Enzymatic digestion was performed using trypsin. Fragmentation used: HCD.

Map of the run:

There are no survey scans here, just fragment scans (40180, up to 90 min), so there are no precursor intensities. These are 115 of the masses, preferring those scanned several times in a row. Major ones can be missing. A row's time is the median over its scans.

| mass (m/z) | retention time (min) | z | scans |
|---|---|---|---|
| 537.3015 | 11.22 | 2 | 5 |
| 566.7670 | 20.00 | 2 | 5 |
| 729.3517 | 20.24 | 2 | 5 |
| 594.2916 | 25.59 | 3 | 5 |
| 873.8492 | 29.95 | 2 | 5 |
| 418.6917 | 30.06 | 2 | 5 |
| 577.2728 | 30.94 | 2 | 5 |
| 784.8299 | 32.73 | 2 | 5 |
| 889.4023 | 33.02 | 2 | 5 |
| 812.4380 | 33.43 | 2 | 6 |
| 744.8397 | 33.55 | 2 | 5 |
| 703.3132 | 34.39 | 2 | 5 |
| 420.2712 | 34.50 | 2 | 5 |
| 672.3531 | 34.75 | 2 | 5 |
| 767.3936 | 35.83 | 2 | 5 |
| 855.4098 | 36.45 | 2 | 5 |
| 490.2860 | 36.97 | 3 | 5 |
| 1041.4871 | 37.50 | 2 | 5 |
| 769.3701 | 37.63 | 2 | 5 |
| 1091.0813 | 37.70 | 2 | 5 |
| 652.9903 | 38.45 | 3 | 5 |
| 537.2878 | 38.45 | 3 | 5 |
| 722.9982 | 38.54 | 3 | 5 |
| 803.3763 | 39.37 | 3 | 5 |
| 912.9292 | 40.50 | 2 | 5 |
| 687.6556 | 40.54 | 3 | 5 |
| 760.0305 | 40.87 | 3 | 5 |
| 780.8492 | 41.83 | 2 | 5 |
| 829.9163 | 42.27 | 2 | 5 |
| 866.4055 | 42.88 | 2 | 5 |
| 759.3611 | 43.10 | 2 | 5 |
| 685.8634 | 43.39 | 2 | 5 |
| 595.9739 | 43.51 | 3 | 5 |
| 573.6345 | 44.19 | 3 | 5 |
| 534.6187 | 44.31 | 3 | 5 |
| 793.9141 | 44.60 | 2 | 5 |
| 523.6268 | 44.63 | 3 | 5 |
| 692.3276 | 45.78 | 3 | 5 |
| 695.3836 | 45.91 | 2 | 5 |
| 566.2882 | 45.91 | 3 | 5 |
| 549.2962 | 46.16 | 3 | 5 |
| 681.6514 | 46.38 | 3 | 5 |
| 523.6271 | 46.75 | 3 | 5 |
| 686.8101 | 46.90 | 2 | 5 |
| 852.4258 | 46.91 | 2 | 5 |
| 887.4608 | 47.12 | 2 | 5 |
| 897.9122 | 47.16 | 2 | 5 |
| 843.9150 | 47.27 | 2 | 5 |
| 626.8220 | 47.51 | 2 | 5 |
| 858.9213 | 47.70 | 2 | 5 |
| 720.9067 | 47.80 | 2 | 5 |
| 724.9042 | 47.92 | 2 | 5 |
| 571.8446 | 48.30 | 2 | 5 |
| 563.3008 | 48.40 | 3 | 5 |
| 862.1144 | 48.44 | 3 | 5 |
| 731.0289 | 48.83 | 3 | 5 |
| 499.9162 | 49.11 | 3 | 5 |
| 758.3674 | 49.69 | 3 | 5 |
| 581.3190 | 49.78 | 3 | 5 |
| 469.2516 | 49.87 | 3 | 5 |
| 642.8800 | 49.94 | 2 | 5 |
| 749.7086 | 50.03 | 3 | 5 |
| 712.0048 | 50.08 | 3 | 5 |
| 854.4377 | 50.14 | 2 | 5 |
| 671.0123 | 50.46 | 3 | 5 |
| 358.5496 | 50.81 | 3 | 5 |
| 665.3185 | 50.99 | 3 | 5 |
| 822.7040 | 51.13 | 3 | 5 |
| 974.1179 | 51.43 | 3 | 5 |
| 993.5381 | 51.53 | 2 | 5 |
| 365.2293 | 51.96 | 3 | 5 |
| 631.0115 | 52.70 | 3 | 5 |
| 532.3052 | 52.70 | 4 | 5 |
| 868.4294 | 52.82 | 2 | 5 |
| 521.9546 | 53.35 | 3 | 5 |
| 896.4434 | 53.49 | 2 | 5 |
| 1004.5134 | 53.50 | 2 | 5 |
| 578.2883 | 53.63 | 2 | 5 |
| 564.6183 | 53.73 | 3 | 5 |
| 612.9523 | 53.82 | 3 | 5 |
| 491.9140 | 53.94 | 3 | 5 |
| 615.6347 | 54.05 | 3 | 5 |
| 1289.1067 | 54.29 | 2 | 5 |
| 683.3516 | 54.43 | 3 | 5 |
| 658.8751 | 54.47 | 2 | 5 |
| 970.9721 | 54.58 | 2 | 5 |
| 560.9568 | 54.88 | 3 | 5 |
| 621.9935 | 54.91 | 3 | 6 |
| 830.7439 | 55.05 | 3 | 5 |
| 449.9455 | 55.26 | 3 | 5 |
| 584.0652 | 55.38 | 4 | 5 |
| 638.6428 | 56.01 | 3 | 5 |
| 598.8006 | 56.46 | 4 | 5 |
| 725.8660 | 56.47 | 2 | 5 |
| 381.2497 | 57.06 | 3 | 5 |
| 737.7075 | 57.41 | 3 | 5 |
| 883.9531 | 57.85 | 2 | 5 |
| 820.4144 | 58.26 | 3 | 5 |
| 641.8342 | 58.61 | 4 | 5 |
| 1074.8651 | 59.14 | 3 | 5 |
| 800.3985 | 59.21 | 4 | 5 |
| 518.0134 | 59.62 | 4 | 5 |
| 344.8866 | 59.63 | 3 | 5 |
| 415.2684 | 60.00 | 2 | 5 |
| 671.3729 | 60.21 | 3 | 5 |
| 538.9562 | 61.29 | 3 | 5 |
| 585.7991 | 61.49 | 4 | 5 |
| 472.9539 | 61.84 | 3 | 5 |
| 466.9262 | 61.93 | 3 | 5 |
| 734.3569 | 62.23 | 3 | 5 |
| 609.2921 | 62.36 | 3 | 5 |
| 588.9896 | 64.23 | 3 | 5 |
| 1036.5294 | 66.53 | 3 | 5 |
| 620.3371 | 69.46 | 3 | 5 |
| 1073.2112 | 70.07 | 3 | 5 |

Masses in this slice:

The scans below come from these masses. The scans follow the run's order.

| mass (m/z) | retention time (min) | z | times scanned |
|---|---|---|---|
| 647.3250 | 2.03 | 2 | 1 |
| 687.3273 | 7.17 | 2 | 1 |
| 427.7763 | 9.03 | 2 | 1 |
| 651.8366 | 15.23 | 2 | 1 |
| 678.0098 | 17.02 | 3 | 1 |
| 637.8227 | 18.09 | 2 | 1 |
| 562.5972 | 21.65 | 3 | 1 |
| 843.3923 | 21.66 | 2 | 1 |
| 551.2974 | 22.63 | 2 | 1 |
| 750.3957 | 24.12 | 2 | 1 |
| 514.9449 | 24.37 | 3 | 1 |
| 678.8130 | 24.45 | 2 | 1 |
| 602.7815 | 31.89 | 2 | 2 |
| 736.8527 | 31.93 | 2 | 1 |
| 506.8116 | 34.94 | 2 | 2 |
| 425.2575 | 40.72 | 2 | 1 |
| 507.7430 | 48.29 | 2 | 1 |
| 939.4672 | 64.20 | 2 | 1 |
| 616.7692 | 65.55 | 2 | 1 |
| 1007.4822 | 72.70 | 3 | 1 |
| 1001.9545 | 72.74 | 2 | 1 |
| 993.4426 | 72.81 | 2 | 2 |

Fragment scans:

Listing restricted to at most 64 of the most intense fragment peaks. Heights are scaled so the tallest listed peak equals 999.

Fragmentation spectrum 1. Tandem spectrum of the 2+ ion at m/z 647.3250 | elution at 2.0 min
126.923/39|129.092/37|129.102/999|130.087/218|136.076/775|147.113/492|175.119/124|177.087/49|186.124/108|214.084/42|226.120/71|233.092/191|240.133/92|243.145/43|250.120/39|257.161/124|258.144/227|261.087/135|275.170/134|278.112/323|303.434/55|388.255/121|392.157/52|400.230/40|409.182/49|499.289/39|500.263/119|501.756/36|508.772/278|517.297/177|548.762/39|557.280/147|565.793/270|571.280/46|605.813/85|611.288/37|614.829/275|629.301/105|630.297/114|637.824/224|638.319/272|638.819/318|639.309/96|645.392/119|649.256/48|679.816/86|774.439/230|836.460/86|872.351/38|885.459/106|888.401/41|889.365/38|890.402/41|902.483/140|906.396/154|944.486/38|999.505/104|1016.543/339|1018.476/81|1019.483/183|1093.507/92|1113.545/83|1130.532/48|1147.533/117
Marked peaks: 129.102 -> y1-18 | 136.076 -> Imm-Y | 147.113 -> y1 | 1016.543 -> y8 | 278.112 -> b2 | 638.819 -> parent-17(2+) | 508.772 -> y8(2+) | 638.319 -> parent-18(2+) | 565.793 -> y9(2+) | 774.439 -> y6 | 258.144 -> y2-17 | 130.087 -> y1-17 | 1019.483 -> b8 | 517.297 -> y4 | 906.396 -> b7 | 557.280 -> y9-17(2+) | 902.483 -> y7 | 261.087 -> b2-17 | 275.170 -> y2 | 257.161 -> y2-18 | 388.255 -> y3 | 645.392 -> y5 | 1147.533 -> b9 | 885.459 -> y7-17 | 999.505 -> y8-17 | 1113.545 -> y9-17 | 392.157 -> b3 | 649.256 -> b5 | 499.289 -> y4-18 | 250.120 -> a2 | 889.365 -> b7-17
Call: YNNQEKELQK (99%)

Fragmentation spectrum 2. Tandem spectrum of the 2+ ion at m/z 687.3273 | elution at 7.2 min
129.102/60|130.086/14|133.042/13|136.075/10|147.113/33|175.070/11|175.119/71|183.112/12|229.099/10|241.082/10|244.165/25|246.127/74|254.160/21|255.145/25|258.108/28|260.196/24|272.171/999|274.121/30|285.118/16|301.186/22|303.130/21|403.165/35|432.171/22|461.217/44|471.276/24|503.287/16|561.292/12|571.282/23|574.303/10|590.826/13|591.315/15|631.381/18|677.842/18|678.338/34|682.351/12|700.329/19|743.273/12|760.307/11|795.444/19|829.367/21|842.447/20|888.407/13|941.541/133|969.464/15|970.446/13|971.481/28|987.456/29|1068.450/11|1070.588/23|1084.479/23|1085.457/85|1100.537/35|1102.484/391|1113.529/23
Marked peaks: 272.171 -> y2 | 1102.484 -> b9 | 1085.457 -> b9-17 | 246.127 -> a2 | 175.119 -> y1 | 1100.537 -> y9 | 403.165 -> b3 | 274.121 -> b2 | 987.456 -> b8 | 971.481 -> y8 | 255.145 -> y2-17 | 1084.479 -> b9-18 | 254.160 -> y2-18 | 842.447 -> y7 | 133.042 -> a1 | 743.273 -> b6-17
Call: C(cam)LEENNKVDPR (99%)
Probably mixed in: SSQEPNVKNEIK [z=2] - 147.113 -> y1 | 175.070 -> b2 | 260.196 -> y2 | 303.130 -> b3 | 432.171 -> b4 | 631.381 -> y5 | 941.541 -> y8 | 1070.588 -> y9

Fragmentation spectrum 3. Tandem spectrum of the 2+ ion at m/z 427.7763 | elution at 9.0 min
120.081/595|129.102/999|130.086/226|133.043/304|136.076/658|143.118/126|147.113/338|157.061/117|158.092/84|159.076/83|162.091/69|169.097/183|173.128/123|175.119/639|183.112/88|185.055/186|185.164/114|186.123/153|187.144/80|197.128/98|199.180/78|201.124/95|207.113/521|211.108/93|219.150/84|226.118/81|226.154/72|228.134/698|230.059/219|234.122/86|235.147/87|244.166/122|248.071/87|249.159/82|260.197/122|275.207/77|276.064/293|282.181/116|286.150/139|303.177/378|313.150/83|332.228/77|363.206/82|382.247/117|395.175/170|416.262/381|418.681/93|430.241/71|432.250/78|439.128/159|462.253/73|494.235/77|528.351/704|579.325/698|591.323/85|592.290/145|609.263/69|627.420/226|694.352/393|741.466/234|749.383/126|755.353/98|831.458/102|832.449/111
Marked peaks: 129.102 -> y1-18 | 528.351 -> y5 | 228.134 -> b2 | 147.113 -> y1 | 741.466 -> y7 | 627.420 -> y6 | 130.086 -> y1-17 | 382.247 -> internal PVGK | 211.108 -> b2-17 | 275.207 -> y2 | 332.228 -> y3
Call: INVPVGKK (95%)

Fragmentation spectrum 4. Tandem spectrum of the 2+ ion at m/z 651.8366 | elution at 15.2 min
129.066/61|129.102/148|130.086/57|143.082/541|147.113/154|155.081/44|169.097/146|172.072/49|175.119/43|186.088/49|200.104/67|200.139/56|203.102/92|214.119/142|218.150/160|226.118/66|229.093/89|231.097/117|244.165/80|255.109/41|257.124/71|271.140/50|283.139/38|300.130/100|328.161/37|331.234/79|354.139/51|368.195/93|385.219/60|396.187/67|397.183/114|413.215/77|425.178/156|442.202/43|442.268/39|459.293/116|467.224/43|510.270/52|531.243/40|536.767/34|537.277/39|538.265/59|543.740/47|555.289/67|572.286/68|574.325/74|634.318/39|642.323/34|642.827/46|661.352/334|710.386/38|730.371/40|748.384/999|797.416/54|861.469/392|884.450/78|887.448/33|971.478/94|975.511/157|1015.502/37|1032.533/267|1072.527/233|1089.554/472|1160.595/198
Marked peaks: 748.384 -> y7 | 143.082 -> b2 | 1089.554 -> y11 | 861.469 -> y8 | 661.352 -> y6 | 1032.533 -> y10 | 1072.527 -> y11-17 | 1160.595 -> y12 | 218.150 -> y2 | 975.511 -> y9 | 425.178 -> b6-17 | 147.113 -> y1 | 129.102 -> y1-18 | 214.119 -> b3 | 459.293 -> y4 | 300.130 -> internal AGGN | 229.093 -> internal GGN | 331.234 -> y3 | 574.325 -> y5 | 257.124 -> internal AAGG | 572.286 -> y12-17(2+) | 555.289 -> b7 | 200.104 -> internal AAG | 129.066 -> internal AG | 538.265 -> b7-17 | 130.086 -> y1-17 | 200.139 -> y2-18 | 271.140 -> b4 | 186.088 -> internal AGG | 172.072 -> internal GN | 642.827 -> parent-18(2+) | 442.202 -> b6 | 730.371 -> y7-18 | 537.277 -> b7-18 | 442.268 -> y4-17 | 1015.502 -> y10-17 | 328.161 -> b5 | 536.767 -> y11-17(2+) | 642.323 -> b8
Call: AAAGGNLSSDQLAK (99%)

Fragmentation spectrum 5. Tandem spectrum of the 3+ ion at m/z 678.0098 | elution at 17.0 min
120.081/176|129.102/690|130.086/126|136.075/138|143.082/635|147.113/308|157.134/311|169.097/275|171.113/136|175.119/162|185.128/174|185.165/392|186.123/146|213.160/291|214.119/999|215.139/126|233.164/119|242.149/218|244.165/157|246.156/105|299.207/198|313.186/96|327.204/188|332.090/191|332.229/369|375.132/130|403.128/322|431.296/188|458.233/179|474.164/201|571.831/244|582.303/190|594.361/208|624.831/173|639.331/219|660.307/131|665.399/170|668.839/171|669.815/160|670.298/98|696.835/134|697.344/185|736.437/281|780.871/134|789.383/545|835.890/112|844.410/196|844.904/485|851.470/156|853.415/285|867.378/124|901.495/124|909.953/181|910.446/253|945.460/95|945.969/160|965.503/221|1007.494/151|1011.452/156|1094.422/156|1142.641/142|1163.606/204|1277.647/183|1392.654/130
Marked peaks: 214.119 -> b3 | 129.102 -> y1-18 | 143.082 -> b2 | 789.383 -> y16(2+) | 844.904 -> y17-17(2+) | 332.229 -> y3 | 157.134 -> internal AL-28 | 147.113 -> y1 | 853.415 -> y17(2+) | 736.437 -> y7 | 965.503 -> y9 | 639.331 -> y13(2+) | 242.149 -> internal LQ | 594.361 -> y5 | 1163.606 -> y11 | 299.207 -> a4 | 844.410 -> y17-18(2+) | 582.303 -> y11(2+) | 431.296 -> y4 | 327.204 -> b4 | 1277.647 -> y13 | 909.953 -> y18(2+) | 185.128 -> internal AL | 665.399 -> y6 | 945.969 -> y19(2+)+i | 851.470 -> y8 | 186.123 -> a3 | 136.075 -> Imm-Y | 696.835 -> y14(2+) | 780.871 -> y16-17(2+) | 130.086 -> y1-17 | 313.186 -> internal ALQ | 945.460 -> y19(2+)
Call: AAALQGQDGGPTNDAAYVGKK (99%)

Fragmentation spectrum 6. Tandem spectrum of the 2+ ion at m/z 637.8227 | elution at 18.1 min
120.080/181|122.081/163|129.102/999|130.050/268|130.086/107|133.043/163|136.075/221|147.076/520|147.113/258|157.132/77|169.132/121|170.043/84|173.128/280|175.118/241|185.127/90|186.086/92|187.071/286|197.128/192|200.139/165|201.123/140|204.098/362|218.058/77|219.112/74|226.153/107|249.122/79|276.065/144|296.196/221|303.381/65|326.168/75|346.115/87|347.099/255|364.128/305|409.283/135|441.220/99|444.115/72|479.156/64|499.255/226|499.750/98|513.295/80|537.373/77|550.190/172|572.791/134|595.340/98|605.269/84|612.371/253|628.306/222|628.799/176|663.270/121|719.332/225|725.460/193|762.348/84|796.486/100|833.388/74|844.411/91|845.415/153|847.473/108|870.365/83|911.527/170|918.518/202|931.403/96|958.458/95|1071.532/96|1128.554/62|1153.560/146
Marked peaks: 147.076 -> y1 | 204.098 -> y2 | 364.128 -> y3 | 187.071 -> y2-17 | 130.050 -> y1-17 | 347.099 -> y3-17 | 612.371 -> b6 | 296.196 -> internal PVV | 725.460 -> b7 | 550.190 -> y5 | 911.527 -> b9 | 133.043 -> Imm-C(cam) | 409.283 -> internal PVVI | 663.270 -> y6 | 796.486 -> b8 | 595.340 -> b6-17 | 1071.532 -> b10 | 958.458 -> y9 | 186.086 -> y2-18 | 346.115 -> y3-18 | 762.348 -> y7 | 513.295 -> b5 | 479.156 -> y4 | 1128.554 -> b11
Call: TSKPVVIADC(cam)GQ (99%)

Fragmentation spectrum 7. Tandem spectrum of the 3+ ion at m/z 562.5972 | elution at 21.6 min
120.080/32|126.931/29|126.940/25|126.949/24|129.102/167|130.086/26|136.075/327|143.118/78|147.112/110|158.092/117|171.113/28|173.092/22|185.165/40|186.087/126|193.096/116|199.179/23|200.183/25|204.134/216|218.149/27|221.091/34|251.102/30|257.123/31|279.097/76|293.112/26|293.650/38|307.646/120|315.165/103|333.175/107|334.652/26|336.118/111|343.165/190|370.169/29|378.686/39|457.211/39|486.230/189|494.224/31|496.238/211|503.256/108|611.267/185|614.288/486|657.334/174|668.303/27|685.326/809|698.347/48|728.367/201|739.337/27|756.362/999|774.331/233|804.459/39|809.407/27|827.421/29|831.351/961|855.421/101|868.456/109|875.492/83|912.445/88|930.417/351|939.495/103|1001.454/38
Marked peaks: 756.362 -> b7 | 831.351 -> y7 | 685.326 -> b6 | 614.288 -> b5 | 930.417 -> y8 | 136.075 -> Imm-Y | 774.331 -> y6 | 204.134 -> y2 | 496.238 -> y4 | 728.367 -> a7 | 343.165 -> b6(2+) | 486.230 -> b4 | 611.267 -> y5 | 657.334 -> a6 | 129.102 -> y1-18 | 307.646 -> b5(2+) | 193.096 -> internal GY-28 | 336.118 -> internal GYD | 147.112 -> y1 | 333.175 -> y3 | 315.165 -> y3-18 | 855.421 -> b8 | 912.445 -> b9 | 143.118 -> internal AV-28 | 279.097 -> internal YD | 378.686 -> b7(2+) | 1001.454 -> y9 | 221.091 -> internal GY | 251.102 -> internal YD-28 | 370.169 -> b7-17(2+) | 171.113 -> internal AV | 739.337 -> b7-17 | 668.303 -> b6-17 | 130.086 -> y1-17 | 334.652 -> b6-17(2+) | 293.112 -> internal YE
Call: DRVDQAAVGYDYEGK (99%)
Probably mixed in: NAAGIIQYM(ox)K [z=2] - 186.087 -> b2 | 257.123 -> b3 | 457.211 -> y3 | 698.347 -> y5 | 868.456 -> y7 | 939.495 -> y8

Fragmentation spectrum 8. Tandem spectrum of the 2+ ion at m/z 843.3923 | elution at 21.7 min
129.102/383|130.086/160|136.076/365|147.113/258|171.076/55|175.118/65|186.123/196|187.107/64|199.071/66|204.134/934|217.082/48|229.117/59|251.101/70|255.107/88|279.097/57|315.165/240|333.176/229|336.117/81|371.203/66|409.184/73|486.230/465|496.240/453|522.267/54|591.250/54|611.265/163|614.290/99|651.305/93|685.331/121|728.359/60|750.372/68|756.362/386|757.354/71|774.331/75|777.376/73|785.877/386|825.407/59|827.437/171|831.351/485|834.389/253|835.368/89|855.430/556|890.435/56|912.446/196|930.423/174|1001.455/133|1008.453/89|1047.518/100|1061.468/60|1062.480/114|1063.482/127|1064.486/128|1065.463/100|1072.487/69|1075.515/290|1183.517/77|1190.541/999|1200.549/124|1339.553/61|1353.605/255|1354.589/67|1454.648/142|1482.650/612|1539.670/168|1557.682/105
Same neutral mass as scan 7, at another charge and at about the same time. The peaks in common include scan 7's y2, y3, y4, y5, y6, y7, y8 and y9.
Marked peaks: 1190.541 -> b11 | 204.134 -> y2 | 1482.650 -> b13 | 855.430 -> b8 | 831.351 -> y7 | 486.230 -> b4 | 496.240 -> y4 | 756.362 -> b7 | 785.877 -> y14(2+) | 129.102 -> y1-18 | 136.076 -> Imm-Y | 1075.515 -> b10 | 147.113 -> y1 | 1353.605 -> b12 | 834.389 -> parent-18(2+) | 315.165 -> y3-18 | 333.176 -> y3 | 912.446 -> b9 | 186.123 -> y2-18 | 930.423 -> y8 | 827.437 -> a8 | 1539.670 -> b14 | 611.265 -> y5 | 130.086 -> y1-17 | 1454.648 -> a13 | 1001.455 -> y9 | 1200.549 -> y11 | 685.331 -> b6 | 1047.518 -> a10 | 614.290 -> b5 | 255.107 -> b2-17 | 336.117 -> internal GYD | 1183.517 -> y11-17 | 774.331 -> y6 | 251.101 -> internal YD-28 | 1072.487 -> y10 | 371.203 -> b3 | 187.107 -> y2-17 | 279.097 -> internal YD
Call: DRVDQAAVGYDYEGK (99%)

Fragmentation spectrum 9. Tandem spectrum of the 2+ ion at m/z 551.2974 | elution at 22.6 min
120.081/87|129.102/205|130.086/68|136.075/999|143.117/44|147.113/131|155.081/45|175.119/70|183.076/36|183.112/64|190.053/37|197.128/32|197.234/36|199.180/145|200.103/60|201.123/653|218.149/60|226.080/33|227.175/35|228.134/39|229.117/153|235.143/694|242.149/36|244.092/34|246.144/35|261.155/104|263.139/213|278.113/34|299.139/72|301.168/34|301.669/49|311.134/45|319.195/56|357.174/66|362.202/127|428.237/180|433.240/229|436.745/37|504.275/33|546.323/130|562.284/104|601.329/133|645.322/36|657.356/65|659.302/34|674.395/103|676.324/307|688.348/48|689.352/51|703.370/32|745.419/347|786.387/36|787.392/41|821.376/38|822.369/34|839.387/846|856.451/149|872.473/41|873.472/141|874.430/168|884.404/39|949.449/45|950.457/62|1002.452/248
Marked peaks: 201.123 -> a2 | 745.419 -> y7 | 433.240 -> y4 | 129.102 -> y1-18 | 428.237 -> y8-18(2+) | 229.117 -> b2 | 856.451 -> y8-17 | 873.472 -> y8 | 147.113 -> y1 | 546.323 -> y5 | 130.086 -> y1-17 | 357.174 -> b3 | 657.356 -> y6-17 | 218.149 -> y2 | 319.195 -> y3
Call: DLQAQLNTAK (99%)

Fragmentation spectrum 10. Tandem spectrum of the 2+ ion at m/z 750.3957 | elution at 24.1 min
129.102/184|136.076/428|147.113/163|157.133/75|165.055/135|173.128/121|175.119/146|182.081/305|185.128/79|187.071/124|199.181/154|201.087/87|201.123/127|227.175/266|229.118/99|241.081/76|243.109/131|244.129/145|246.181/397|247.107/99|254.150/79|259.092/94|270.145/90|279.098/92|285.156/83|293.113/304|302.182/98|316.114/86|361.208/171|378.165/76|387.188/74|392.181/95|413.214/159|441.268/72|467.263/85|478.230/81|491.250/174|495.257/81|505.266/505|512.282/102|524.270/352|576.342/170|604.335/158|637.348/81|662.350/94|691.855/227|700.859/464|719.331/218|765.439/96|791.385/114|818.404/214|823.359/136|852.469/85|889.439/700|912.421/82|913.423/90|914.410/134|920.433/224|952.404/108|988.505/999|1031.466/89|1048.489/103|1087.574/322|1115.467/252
Marked peaks: 988.505 -> y9 | 889.439 -> y8 | 1087.574 -> y10 | 719.331 -> y6 | 818.404 -> y7 | 413.214 -> b4 | 175.119 -> y1 | 512.282 -> b5 | 285.156 -> b3 | 495.257 -> b5-17
Call: LGNQVVAVQEEASR (99%)

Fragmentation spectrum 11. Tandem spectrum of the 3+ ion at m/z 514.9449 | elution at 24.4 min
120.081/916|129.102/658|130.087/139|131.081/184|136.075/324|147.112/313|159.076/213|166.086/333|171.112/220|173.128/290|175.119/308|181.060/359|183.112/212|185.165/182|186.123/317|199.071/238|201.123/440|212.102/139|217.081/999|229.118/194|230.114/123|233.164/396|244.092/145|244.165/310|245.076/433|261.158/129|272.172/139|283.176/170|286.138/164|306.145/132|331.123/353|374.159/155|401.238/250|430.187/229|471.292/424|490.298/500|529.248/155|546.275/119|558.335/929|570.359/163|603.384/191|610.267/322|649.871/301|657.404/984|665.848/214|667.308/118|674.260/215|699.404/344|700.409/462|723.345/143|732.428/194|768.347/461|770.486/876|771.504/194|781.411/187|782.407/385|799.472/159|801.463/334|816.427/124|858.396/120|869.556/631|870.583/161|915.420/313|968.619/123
Marked peaks: 217.081 -> a2 | 657.404 -> y6 | 558.335 -> y5 | 770.486 -> y7 | 129.102 -> y1-18 | 869.556 -> y8 | 245.076 -> b2 | 331.123 -> internal SDQ | 147.112 -> y1 | 244.165 -> y2 | 649.871 -> y12(2+) | 674.260 -> b6 | 130.087 -> y1-17 | 968.619 -> y9
Call: DESDQVVIVGTRPK (99%)

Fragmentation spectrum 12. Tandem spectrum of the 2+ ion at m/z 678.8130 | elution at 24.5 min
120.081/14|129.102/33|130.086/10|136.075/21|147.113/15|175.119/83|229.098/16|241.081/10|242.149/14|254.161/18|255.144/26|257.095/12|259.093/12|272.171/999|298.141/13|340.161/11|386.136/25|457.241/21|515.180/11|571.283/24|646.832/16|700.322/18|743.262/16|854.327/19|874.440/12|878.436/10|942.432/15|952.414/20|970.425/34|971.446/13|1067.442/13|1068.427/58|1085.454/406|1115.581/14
Compared with scan 2, the neutral mass is about 17.03 Da lighter. Shared peaks include scan 2's y1 and y2. Shifted by that mass: that scan's b2 to 257.095, b3 to 386.136, b8 to 970.425, b9 to 1085.454.
Marked peaks: 272.171 -> y2 | 1085.454 -> b9 | 175.119 -> y1 | 1068.427 -> b9-17 | 970.425 -> b8 | 255.144 -> y2-17 | 386.136 -> b3 | 457.241 -> internal NKVD | 952.414 -> b8-18 | 854.327 -> b7-17 | 254.161 -> y2-18 | 743.262 -> b6 | 229.098 -> a2 | 942.432 -> a8 | 1067.442 -> b9-18 | 257.095 -> b2 | 259.093 -> internal EE | 515.180 -> b4 | 241.081 -> internal EE-18
Call: C(pyrocam)LEENNKVDPR (75%); alternatively something else (25%)

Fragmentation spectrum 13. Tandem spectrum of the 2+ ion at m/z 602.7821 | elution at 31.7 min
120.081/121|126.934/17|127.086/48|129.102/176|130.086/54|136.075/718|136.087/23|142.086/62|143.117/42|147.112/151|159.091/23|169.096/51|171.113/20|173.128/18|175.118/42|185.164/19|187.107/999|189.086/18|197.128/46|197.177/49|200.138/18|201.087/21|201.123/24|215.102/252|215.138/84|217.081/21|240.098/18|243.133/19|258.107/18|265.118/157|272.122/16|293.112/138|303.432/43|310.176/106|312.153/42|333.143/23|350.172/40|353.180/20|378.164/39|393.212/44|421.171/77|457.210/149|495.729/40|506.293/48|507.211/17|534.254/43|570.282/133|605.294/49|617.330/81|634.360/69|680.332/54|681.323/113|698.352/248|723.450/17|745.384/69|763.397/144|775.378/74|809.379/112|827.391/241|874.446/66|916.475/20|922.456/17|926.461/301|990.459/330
Marked peaks: 187.107 -> a2 | 136.075 -> Imm-Y | 990.459 -> y7 | 926.461 -> y7-64 | 215.102 -> b2 | 698.352 -> y5 | 827.391 -> y6 | 129.102 -> y1-18 | 265.118 -> internal YE-28 | 147.112 -> y1 | 457.210 -> y3 | 763.397 -> y6-64 | 293.112 -> internal YE | 681.323 -> y5-17 | 809.379 -> y6-18 | 310.176 -> y2 | 421.171 -> internal YEQ | 130.086 -> y1-17 | 506.293 -> y4-64 | 393.212 -> y3-64 | 534.254 -> internal YEQL | 350.172 -> a3 | 495.729 -> y7(2+) | 378.164 -> b3 | 240.098 -> internal EQ-18 | 258.107 -> internal EQ | 507.211 -> b4
Call: DVYEQLM(ox)YK (99%)

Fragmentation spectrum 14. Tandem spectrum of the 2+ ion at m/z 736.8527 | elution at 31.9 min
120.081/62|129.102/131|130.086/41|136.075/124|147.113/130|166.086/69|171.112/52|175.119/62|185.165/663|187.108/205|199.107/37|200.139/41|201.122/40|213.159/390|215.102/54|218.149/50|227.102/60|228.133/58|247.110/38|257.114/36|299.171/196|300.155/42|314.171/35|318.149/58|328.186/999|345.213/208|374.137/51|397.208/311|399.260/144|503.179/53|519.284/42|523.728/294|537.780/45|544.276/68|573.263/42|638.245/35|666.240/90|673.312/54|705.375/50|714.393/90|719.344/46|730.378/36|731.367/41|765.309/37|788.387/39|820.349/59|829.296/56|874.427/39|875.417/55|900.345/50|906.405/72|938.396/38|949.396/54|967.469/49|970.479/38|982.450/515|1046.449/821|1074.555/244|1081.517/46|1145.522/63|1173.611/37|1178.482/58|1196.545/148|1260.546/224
Marked peaks: 328.186 -> b3 | 1046.449 -> y8 | 185.165 -> a2 | 982.450 -> y8-64 | 213.159 -> b2 | 523.728 -> y8(2+) | 1260.546 -> y10 | 187.108 -> internal VD-28 | 1196.545 -> y10-64 | 129.102 -> y1-18 | 147.113 -> y1 | 136.075 -> Imm-Y | 666.240 -> internal PEM(ox)EY | 544.276 -> y4 | 1145.522 -> y9 | 227.102 -> internal PE | 820.349 -> y6 | 949.396 -> y7 | 215.102 -> internal VD | 673.312 -> y5 | 503.179 -> internal PEM(ox)E | 374.137 -> internal PEM(ox) | 218.149 -> y2 | 1081.517 -> y9-64 | 573.263 -> y9(2+) | 200.139 -> y2-18 | 130.086 -> y1-17 | 201.122 -> y2-17 | 199.107 -> internal PE-28 | 314.171 -> internal VDV
Call: LVDVPEM(ox)EYYAK (99%)

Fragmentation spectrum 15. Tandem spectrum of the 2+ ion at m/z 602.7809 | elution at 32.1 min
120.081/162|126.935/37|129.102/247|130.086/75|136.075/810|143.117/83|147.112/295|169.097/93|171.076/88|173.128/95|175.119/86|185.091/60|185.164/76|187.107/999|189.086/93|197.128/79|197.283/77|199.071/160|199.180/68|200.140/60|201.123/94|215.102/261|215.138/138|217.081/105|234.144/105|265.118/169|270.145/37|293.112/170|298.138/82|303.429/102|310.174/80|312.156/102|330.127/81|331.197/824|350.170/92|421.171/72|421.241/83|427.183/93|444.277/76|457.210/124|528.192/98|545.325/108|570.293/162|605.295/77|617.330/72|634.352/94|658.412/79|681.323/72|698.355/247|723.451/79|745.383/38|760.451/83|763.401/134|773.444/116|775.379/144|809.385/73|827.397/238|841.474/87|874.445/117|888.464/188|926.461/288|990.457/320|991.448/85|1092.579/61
The same precursor as scan 13 and at about the same time. Recurring here: scan 13's b2, y1, y2, y3, y5, y6 and y7.
Marked peaks: 187.107 -> a2 | 136.075 -> Imm-Y | 990.457 -> y7 | 147.112 -> y1 | 926.461 -> y7-64 | 215.102 -> b2 | 698.355 -> y5 | 129.102 -> y1-18 | 827.397 -> y6 | 570.293 -> y4 | 763.401 -> y6-64 | 457.210 -> y3 | 634.352 -> y5-64 | 350.170 -> a3 | 310.174 -> y2 | 130.086 -> y1-17 | 809.385 -> y6-18 | 421.171 -> internal YEQ | 681.323 -> y5-17
Call: DVYEQLM(ox)YK (99%)

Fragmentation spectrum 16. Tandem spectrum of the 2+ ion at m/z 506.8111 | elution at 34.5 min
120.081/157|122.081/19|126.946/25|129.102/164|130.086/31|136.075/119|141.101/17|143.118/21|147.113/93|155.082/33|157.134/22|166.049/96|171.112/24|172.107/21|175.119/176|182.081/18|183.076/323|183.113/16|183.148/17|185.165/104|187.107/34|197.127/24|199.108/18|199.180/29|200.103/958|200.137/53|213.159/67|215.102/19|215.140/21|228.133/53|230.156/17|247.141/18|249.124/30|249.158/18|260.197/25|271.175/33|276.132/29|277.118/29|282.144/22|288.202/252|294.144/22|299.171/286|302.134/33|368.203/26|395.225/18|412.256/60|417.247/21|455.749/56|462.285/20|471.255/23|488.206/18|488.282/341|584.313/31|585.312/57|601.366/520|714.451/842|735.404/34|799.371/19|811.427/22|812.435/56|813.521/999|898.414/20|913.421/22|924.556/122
Marked peaks: 813.521 -> y7 | 200.103 -> b2 | 714.451 -> y6 | 601.366 -> y5 | 488.282 -> y4 | 183.076 -> b2-17 | 299.171 -> b3 | 288.202 -> y2 | 175.119 -> y1 | 924.556 -> y8-17 | 185.165 -> internal VL-28 | 213.159 -> internal VL | 412.256 -> b4 | 228.133 -> internal QV | 271.175 -> a3 | 471.255 -> y4-17 | 282.144 -> b3-17 | 417.247 -> y3 | 172.107 -> a2 | 462.285 -> y8-18(2+) | 395.225 -> b4-17
Call: AQVLIAEIR (99%)

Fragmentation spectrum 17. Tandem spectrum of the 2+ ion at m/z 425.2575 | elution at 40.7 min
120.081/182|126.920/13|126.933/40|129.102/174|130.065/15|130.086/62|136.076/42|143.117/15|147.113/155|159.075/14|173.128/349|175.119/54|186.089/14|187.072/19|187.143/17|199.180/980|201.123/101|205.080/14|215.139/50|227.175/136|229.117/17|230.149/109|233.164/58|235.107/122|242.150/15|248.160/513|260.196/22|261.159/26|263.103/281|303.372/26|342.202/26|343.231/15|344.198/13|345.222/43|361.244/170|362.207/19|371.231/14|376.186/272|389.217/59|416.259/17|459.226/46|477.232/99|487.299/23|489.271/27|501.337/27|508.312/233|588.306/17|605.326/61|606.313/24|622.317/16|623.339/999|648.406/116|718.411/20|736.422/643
Marked peaks: 623.339 -> y5 | 199.180 -> a2 | 736.422 -> y6 | 248.160 -> y2 | 263.103 -> internal DF | 376.186 -> internal IDF | 508.312 -> y4 | 120.081 -> Imm-F | 129.102 -> y1-18 | 361.244 -> y3 | 147.113 -> y1 | 227.175 -> b2 | 235.107 -> internal DF-28 | 230.149 -> y2-18 | 201.123 -> internal ID-28 | 477.232 -> internal DFLT | 130.086 -> y1-17 | 605.326 -> y5-18 | 233.164 -> internal FL-28 | 215.139 -> internal LT | 489.271 -> b4 | 342.202 -> b3 | 261.159 -> internal FL | 606.313 -> y5-17 | 718.411 -> y6-18 | 362.207 -> internal FLT | 229.117 -> internal ID | 187.143 -> internal LT-28 | 343.231 -> y3-18 | 344.198 -> internal FLT-18
Call: IIDFLTK (95%)

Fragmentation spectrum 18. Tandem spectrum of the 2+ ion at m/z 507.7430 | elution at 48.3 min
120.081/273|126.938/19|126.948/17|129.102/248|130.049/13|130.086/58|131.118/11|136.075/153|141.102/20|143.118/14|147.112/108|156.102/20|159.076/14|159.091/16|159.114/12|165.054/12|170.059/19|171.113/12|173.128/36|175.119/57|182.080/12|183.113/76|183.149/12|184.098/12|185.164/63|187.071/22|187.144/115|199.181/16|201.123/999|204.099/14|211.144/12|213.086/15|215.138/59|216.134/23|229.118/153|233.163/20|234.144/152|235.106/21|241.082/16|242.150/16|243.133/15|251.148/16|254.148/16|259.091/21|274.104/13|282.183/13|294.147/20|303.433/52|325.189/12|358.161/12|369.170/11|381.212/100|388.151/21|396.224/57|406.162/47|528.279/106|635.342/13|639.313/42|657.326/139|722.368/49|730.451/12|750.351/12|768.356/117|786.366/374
Marked peaks: 201.123 -> a2 | 786.366 -> y6 | 120.081 -> Imm-F | 129.102 -> y1-18 | 229.118 -> b2 | 234.144 -> y2 | 657.326 -> y5 | 768.356 -> y6-18 | 147.112 -> y1 | 528.279 -> y4 | 381.212 -> y3 | 215.138 -> internal LE-28 | 130.086 -> y1-17 | 406.162 -> internal EEF | 639.313 -> y5-18 | 216.134 -> y2-18 | 235.106 -> internal FS | 259.091 -> internal EE | 388.151 -> internal EEF-18 | 241.082 -> internal EE-18 | 243.133 -> internal LE | 358.161 -> b3
Call: DLEEFFSK (99%)

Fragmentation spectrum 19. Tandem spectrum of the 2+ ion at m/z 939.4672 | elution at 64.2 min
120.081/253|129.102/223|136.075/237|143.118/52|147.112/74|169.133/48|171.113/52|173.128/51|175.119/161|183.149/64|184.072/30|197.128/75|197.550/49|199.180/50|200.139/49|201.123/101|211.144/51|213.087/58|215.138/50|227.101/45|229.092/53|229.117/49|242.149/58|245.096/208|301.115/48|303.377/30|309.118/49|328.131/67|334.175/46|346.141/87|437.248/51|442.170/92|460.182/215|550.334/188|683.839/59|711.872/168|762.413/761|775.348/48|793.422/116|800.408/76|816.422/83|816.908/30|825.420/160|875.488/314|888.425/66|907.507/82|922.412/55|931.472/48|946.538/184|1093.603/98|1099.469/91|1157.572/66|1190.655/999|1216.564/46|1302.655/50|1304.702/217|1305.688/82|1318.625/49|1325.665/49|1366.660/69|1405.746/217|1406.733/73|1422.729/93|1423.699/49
Marked peaks: 1190.655 -> y10 | 762.413 -> y6 | 120.081 -> Imm-F | 136.075 -> Imm-Y | 1405.746 -> y12 | 1304.702 -> y11 | 460.182 -> internal NPM(ox)T | 245.096 -> internal PM(ox) | 550.334 -> y4 | 946.538 -> y8 | 175.119 -> y1 | 825.420 -> y14(2+) | 793.422 -> y14-64(2+) | 201.123 -> internal DL-28 | 1093.603 -> y9 | 346.141 -> internal PM(ox)T | 816.422 -> y14-18(2+) | 328.131 -> internal PM(ox)T-18 | 183.149 -> internal IP-28 | 213.087 -> internal PD | 229.092 -> b2 | 437.248 -> y3 | 211.144 -> internal IP | 229.117 -> internal DL | 309.118 -> b3-17 | 816.908 -> y14-17(2+)
Call: NNPM(ox)TNPFAIPDLYVR (99%)

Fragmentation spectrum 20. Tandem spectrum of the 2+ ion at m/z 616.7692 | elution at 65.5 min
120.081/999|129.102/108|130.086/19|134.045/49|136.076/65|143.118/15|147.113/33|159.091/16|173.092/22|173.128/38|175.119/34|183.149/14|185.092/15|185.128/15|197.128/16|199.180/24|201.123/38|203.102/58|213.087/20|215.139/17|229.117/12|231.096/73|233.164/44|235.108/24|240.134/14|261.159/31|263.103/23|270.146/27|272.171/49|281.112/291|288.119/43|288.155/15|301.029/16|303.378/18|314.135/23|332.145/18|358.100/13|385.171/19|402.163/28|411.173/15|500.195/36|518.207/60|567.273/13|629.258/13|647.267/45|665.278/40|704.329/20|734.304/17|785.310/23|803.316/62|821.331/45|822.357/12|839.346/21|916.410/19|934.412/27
Marked peaks: 120.081 -> Imm-F | 281.112 -> y2 | 231.096 -> b2 | 518.207 -> b5 | 203.102 -> a2 | 134.045 -> y1 | 821.331 -> b8-18 | 647.267 -> b6-18 | 233.164 -> internal LF-28 | 288.119 -> internal TAD | 665.278 -> b6 | 201.123 -> internal SL | 173.128 -> internal SL-28 | 500.195 -> b5-18 | 261.159 -> internal LF | 270.146 -> internal SSL-18 | 934.412 -> b9-18 | 235.108 -> internal FS | 263.103 -> y2-18 | 314.135 -> b3-18 | 173.092 -> internal TA | 839.346 -> b8 | 213.087 -> b2-18 | 385.171 -> b4-18 | 332.145 -> b3 | 734.304 -> b7-18 | 288.155 -> internal SSL
Call: TETADFSSLFD (99%)

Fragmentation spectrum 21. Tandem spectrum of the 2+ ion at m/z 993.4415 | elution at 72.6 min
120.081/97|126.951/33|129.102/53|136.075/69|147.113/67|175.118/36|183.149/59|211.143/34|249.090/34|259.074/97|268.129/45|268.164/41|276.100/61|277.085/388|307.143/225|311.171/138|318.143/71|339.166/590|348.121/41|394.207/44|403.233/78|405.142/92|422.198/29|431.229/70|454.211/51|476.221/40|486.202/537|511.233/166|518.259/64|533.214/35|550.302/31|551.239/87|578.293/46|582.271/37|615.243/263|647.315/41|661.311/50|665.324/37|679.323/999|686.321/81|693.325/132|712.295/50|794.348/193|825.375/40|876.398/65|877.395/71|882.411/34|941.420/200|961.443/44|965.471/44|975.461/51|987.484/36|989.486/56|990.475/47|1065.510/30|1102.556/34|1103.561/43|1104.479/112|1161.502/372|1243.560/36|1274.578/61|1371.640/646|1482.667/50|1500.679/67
Marked peaks: 679.323 -> y6 | 1371.640 -> y12 | 339.166 -> b4 | 486.202 -> b5 | 277.085 -> internal M(ox)E | 1161.502 -> y10 | 615.243 -> b6 | 307.143 -> y2 | 941.420 -> y8 | 794.348 -> y7 | 511.233 -> y4 | 311.171 -> a4 | 693.325 -> internal PLGYFD | 1104.479 -> y9 | 120.081 -> Imm-F | 259.074 -> internal M(ox)E-18 | 405.142 -> internal GAM(ox)E | 686.321 -> y12(2+) | 431.229 -> internal PLGY | 136.075 -> Imm-Y | 147.113 -> y1 | 1500.679 -> y13 | 276.100 -> internal GAM(ox) | 1274.578 -> y11 | 183.149 -> internal PL-28 | 129.102 -> y1-18 | 454.211 -> y3 | 1482.667 -> y13-18 | 712.295 -> b7 | 578.293 -> internal PLGYF | 268.129 -> b3 | 961.443 -> parent-64(2+) | 268.164 -> internal PLG | 348.121 -> internal AM(ox)E | 825.375 -> b8 | 582.271 -> y5 | 1243.560 -> b12-64 | 533.214 -> internal PAGFC(cam) | 211.143 -> internal PL | 249.090 -> internal M(ox)E-28
Call: (pyro)-QVGAM(ox)EPLGYFDPAGFC(cam)K (99%)

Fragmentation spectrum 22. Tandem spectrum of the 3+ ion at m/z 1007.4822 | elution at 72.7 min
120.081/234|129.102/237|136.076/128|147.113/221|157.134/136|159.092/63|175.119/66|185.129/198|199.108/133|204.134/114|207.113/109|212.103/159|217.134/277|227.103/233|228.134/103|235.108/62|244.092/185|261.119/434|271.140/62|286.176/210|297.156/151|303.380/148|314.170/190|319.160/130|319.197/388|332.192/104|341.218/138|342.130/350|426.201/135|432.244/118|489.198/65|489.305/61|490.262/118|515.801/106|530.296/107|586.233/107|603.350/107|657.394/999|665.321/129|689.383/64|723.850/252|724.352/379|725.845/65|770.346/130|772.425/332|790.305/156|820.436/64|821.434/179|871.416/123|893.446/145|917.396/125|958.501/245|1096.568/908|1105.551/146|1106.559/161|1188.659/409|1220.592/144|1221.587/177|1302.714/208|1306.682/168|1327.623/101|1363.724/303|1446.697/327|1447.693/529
Marked peaks: 657.394 -> y7 | 1447.693 -> y13+i | 319.197 -> y3 | 724.352 -> y13(2+)+i | 342.130 -> internal PED | 772.425 -> y8 | 1446.697 -> y13 | 723.850 -> y13(2+) | 958.501 -> y9 | 129.102 -> y1-18 | 120.081 -> Imm-F | 147.113 -> y1 | 286.176 -> b3 | 185.129 -> b2 | 1221.587 -> y11+i | 212.103 -> internal GGP | 790.305 -> internal PEDFWD | 297.156 -> internal PAQ | 1220.592 -> y11 | 157.134 -> a2 | 426.201 -> internal PAQE | 586.233 -> internal PAQEC(cam) | 1327.623 -> b14 | 489.198 -> internal FPED | 159.092 -> Imm-W | 489.305 -> y5
Call: ALTPAQEC(cam)IAGTGGPFPEDFWDPAGITAK selected as M+3 (80%); alternatively ALTPAQ(deam)EC(cam)IAGTGGPFPEDFWDPAGITAK selected as M+2 (10%)
Deamidation and a 13C precursor both add about 1 Da.

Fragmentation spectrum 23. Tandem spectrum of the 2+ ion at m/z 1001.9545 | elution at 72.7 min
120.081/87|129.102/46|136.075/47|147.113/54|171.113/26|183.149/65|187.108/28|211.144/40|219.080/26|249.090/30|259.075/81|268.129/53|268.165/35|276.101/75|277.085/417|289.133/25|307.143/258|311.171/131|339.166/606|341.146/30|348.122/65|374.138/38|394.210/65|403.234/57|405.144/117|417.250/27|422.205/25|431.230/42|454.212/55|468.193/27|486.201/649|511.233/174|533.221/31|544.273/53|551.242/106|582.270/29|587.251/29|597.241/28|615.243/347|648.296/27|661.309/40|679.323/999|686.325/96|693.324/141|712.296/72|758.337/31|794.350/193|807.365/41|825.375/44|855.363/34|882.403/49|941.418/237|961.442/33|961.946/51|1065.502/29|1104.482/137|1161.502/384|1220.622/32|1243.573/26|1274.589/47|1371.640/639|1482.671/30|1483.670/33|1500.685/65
Against scan 21, this peptide measures about 17.03 Da heavier. Shared peaks include that scan's y7, y8, y9, y10, y11, y12, y12(2+) and y13.
Marked peaks: 679.323 -> y6 | 486.201 -> b5-17 | 1371.640 -> y12 | 339.166 -> b4-17 | 277.085 -> internal M(ox)E | 1161.502 -> y10 | 615.243 -> b6-17 | 307.143 -> y2 | 941.418 -> y8 | 794.350 -> y7 | 511.233 -> y4 | 693.324 -> internal PLGYFD | 1104.482 -> y9 | 405.144 -> internal GAM(ox)E | 686.325 -> y12(2+) | 120.081 -> Imm-F | 259.075 -> internal M(ox)E-18 | 276.101 -> internal GAM(ox) | 712.296 -> b7-17 | 348.122 -> internal AM(ox)E | 183.149 -> internal PL-28 | 1500.685 -> y13 | 454.212 -> y3 | 147.113 -> y1 | 268.129 -> b3-17 | 882.403 -> b9-17 | 136.075 -> Imm-Y | 1274.589 -> y11 | 129.102 -> y1-18 | 825.375 -> b8-17 | 431.230 -> internal PLGY | 211.144 -> internal PL | 374.138 -> internal M(ox)EP | 268.165 -> internal PLG | 1483.670 -> y13-18+i | 533.221 -> internal PAGFC(cam) | 341.146 -> internal DPAG | 1482.671 -> y13-18 | 249.090 -> internal M(ox)E-28 | 582.270 -> y5 | 171.113 -> internal LG | 219.080 -> internal AM(ox) | 289.133 -> y2-18
Call: QVGAM(ox)EPLGYFDPAGFC(cam)K (99%)

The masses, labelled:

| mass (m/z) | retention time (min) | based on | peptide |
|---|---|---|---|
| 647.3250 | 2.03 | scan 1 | YNNQEKELQK |
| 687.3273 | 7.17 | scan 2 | C(cam)LEENNKVDPR |
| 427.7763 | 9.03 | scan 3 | INVPVGKK |
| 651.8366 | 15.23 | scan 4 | AAAGGNLSSDQLAK |
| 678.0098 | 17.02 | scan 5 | AAALQGQDGGPTNDAAYVGKK |
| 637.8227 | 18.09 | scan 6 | TSKPVVIADC(cam)GQ |
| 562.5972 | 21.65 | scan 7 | DRVDQAAVGYDYEGK |
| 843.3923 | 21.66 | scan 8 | DRVDQAAVGYDYEGK |
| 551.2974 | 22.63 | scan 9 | DLQAQLNTAK |
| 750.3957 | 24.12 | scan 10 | LGNQVVAVQEEASR |
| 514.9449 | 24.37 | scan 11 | DESDQVVIVGTRPK |
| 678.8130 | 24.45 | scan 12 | C(pyrocam)LEENNKVDPR (uncertain) |
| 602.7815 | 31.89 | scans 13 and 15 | DVYEQLM(ox)YK |
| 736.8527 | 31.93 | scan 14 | LVDVPEM(ox)EYYAK |
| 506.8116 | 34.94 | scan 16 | AQVLIAEIR |
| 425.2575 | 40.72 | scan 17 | IIDFLTK |
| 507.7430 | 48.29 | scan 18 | DLEEFFSK |
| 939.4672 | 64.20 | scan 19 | NNPM(ox)TNPFAIPDLYVR |
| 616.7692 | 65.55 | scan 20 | TETADFSSLFD |
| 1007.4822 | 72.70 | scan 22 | ALTPAQEC(cam)IAGTGGPFPEDFWDPAGITAK selected as M+3 (uncertain) |
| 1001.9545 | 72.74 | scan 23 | QVGAM(ox)EPLGYFDPAGFC(cam)K |
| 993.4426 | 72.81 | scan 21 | (pyro)-QVGAM(ox)EPLGYFDPAGFC(cam)K |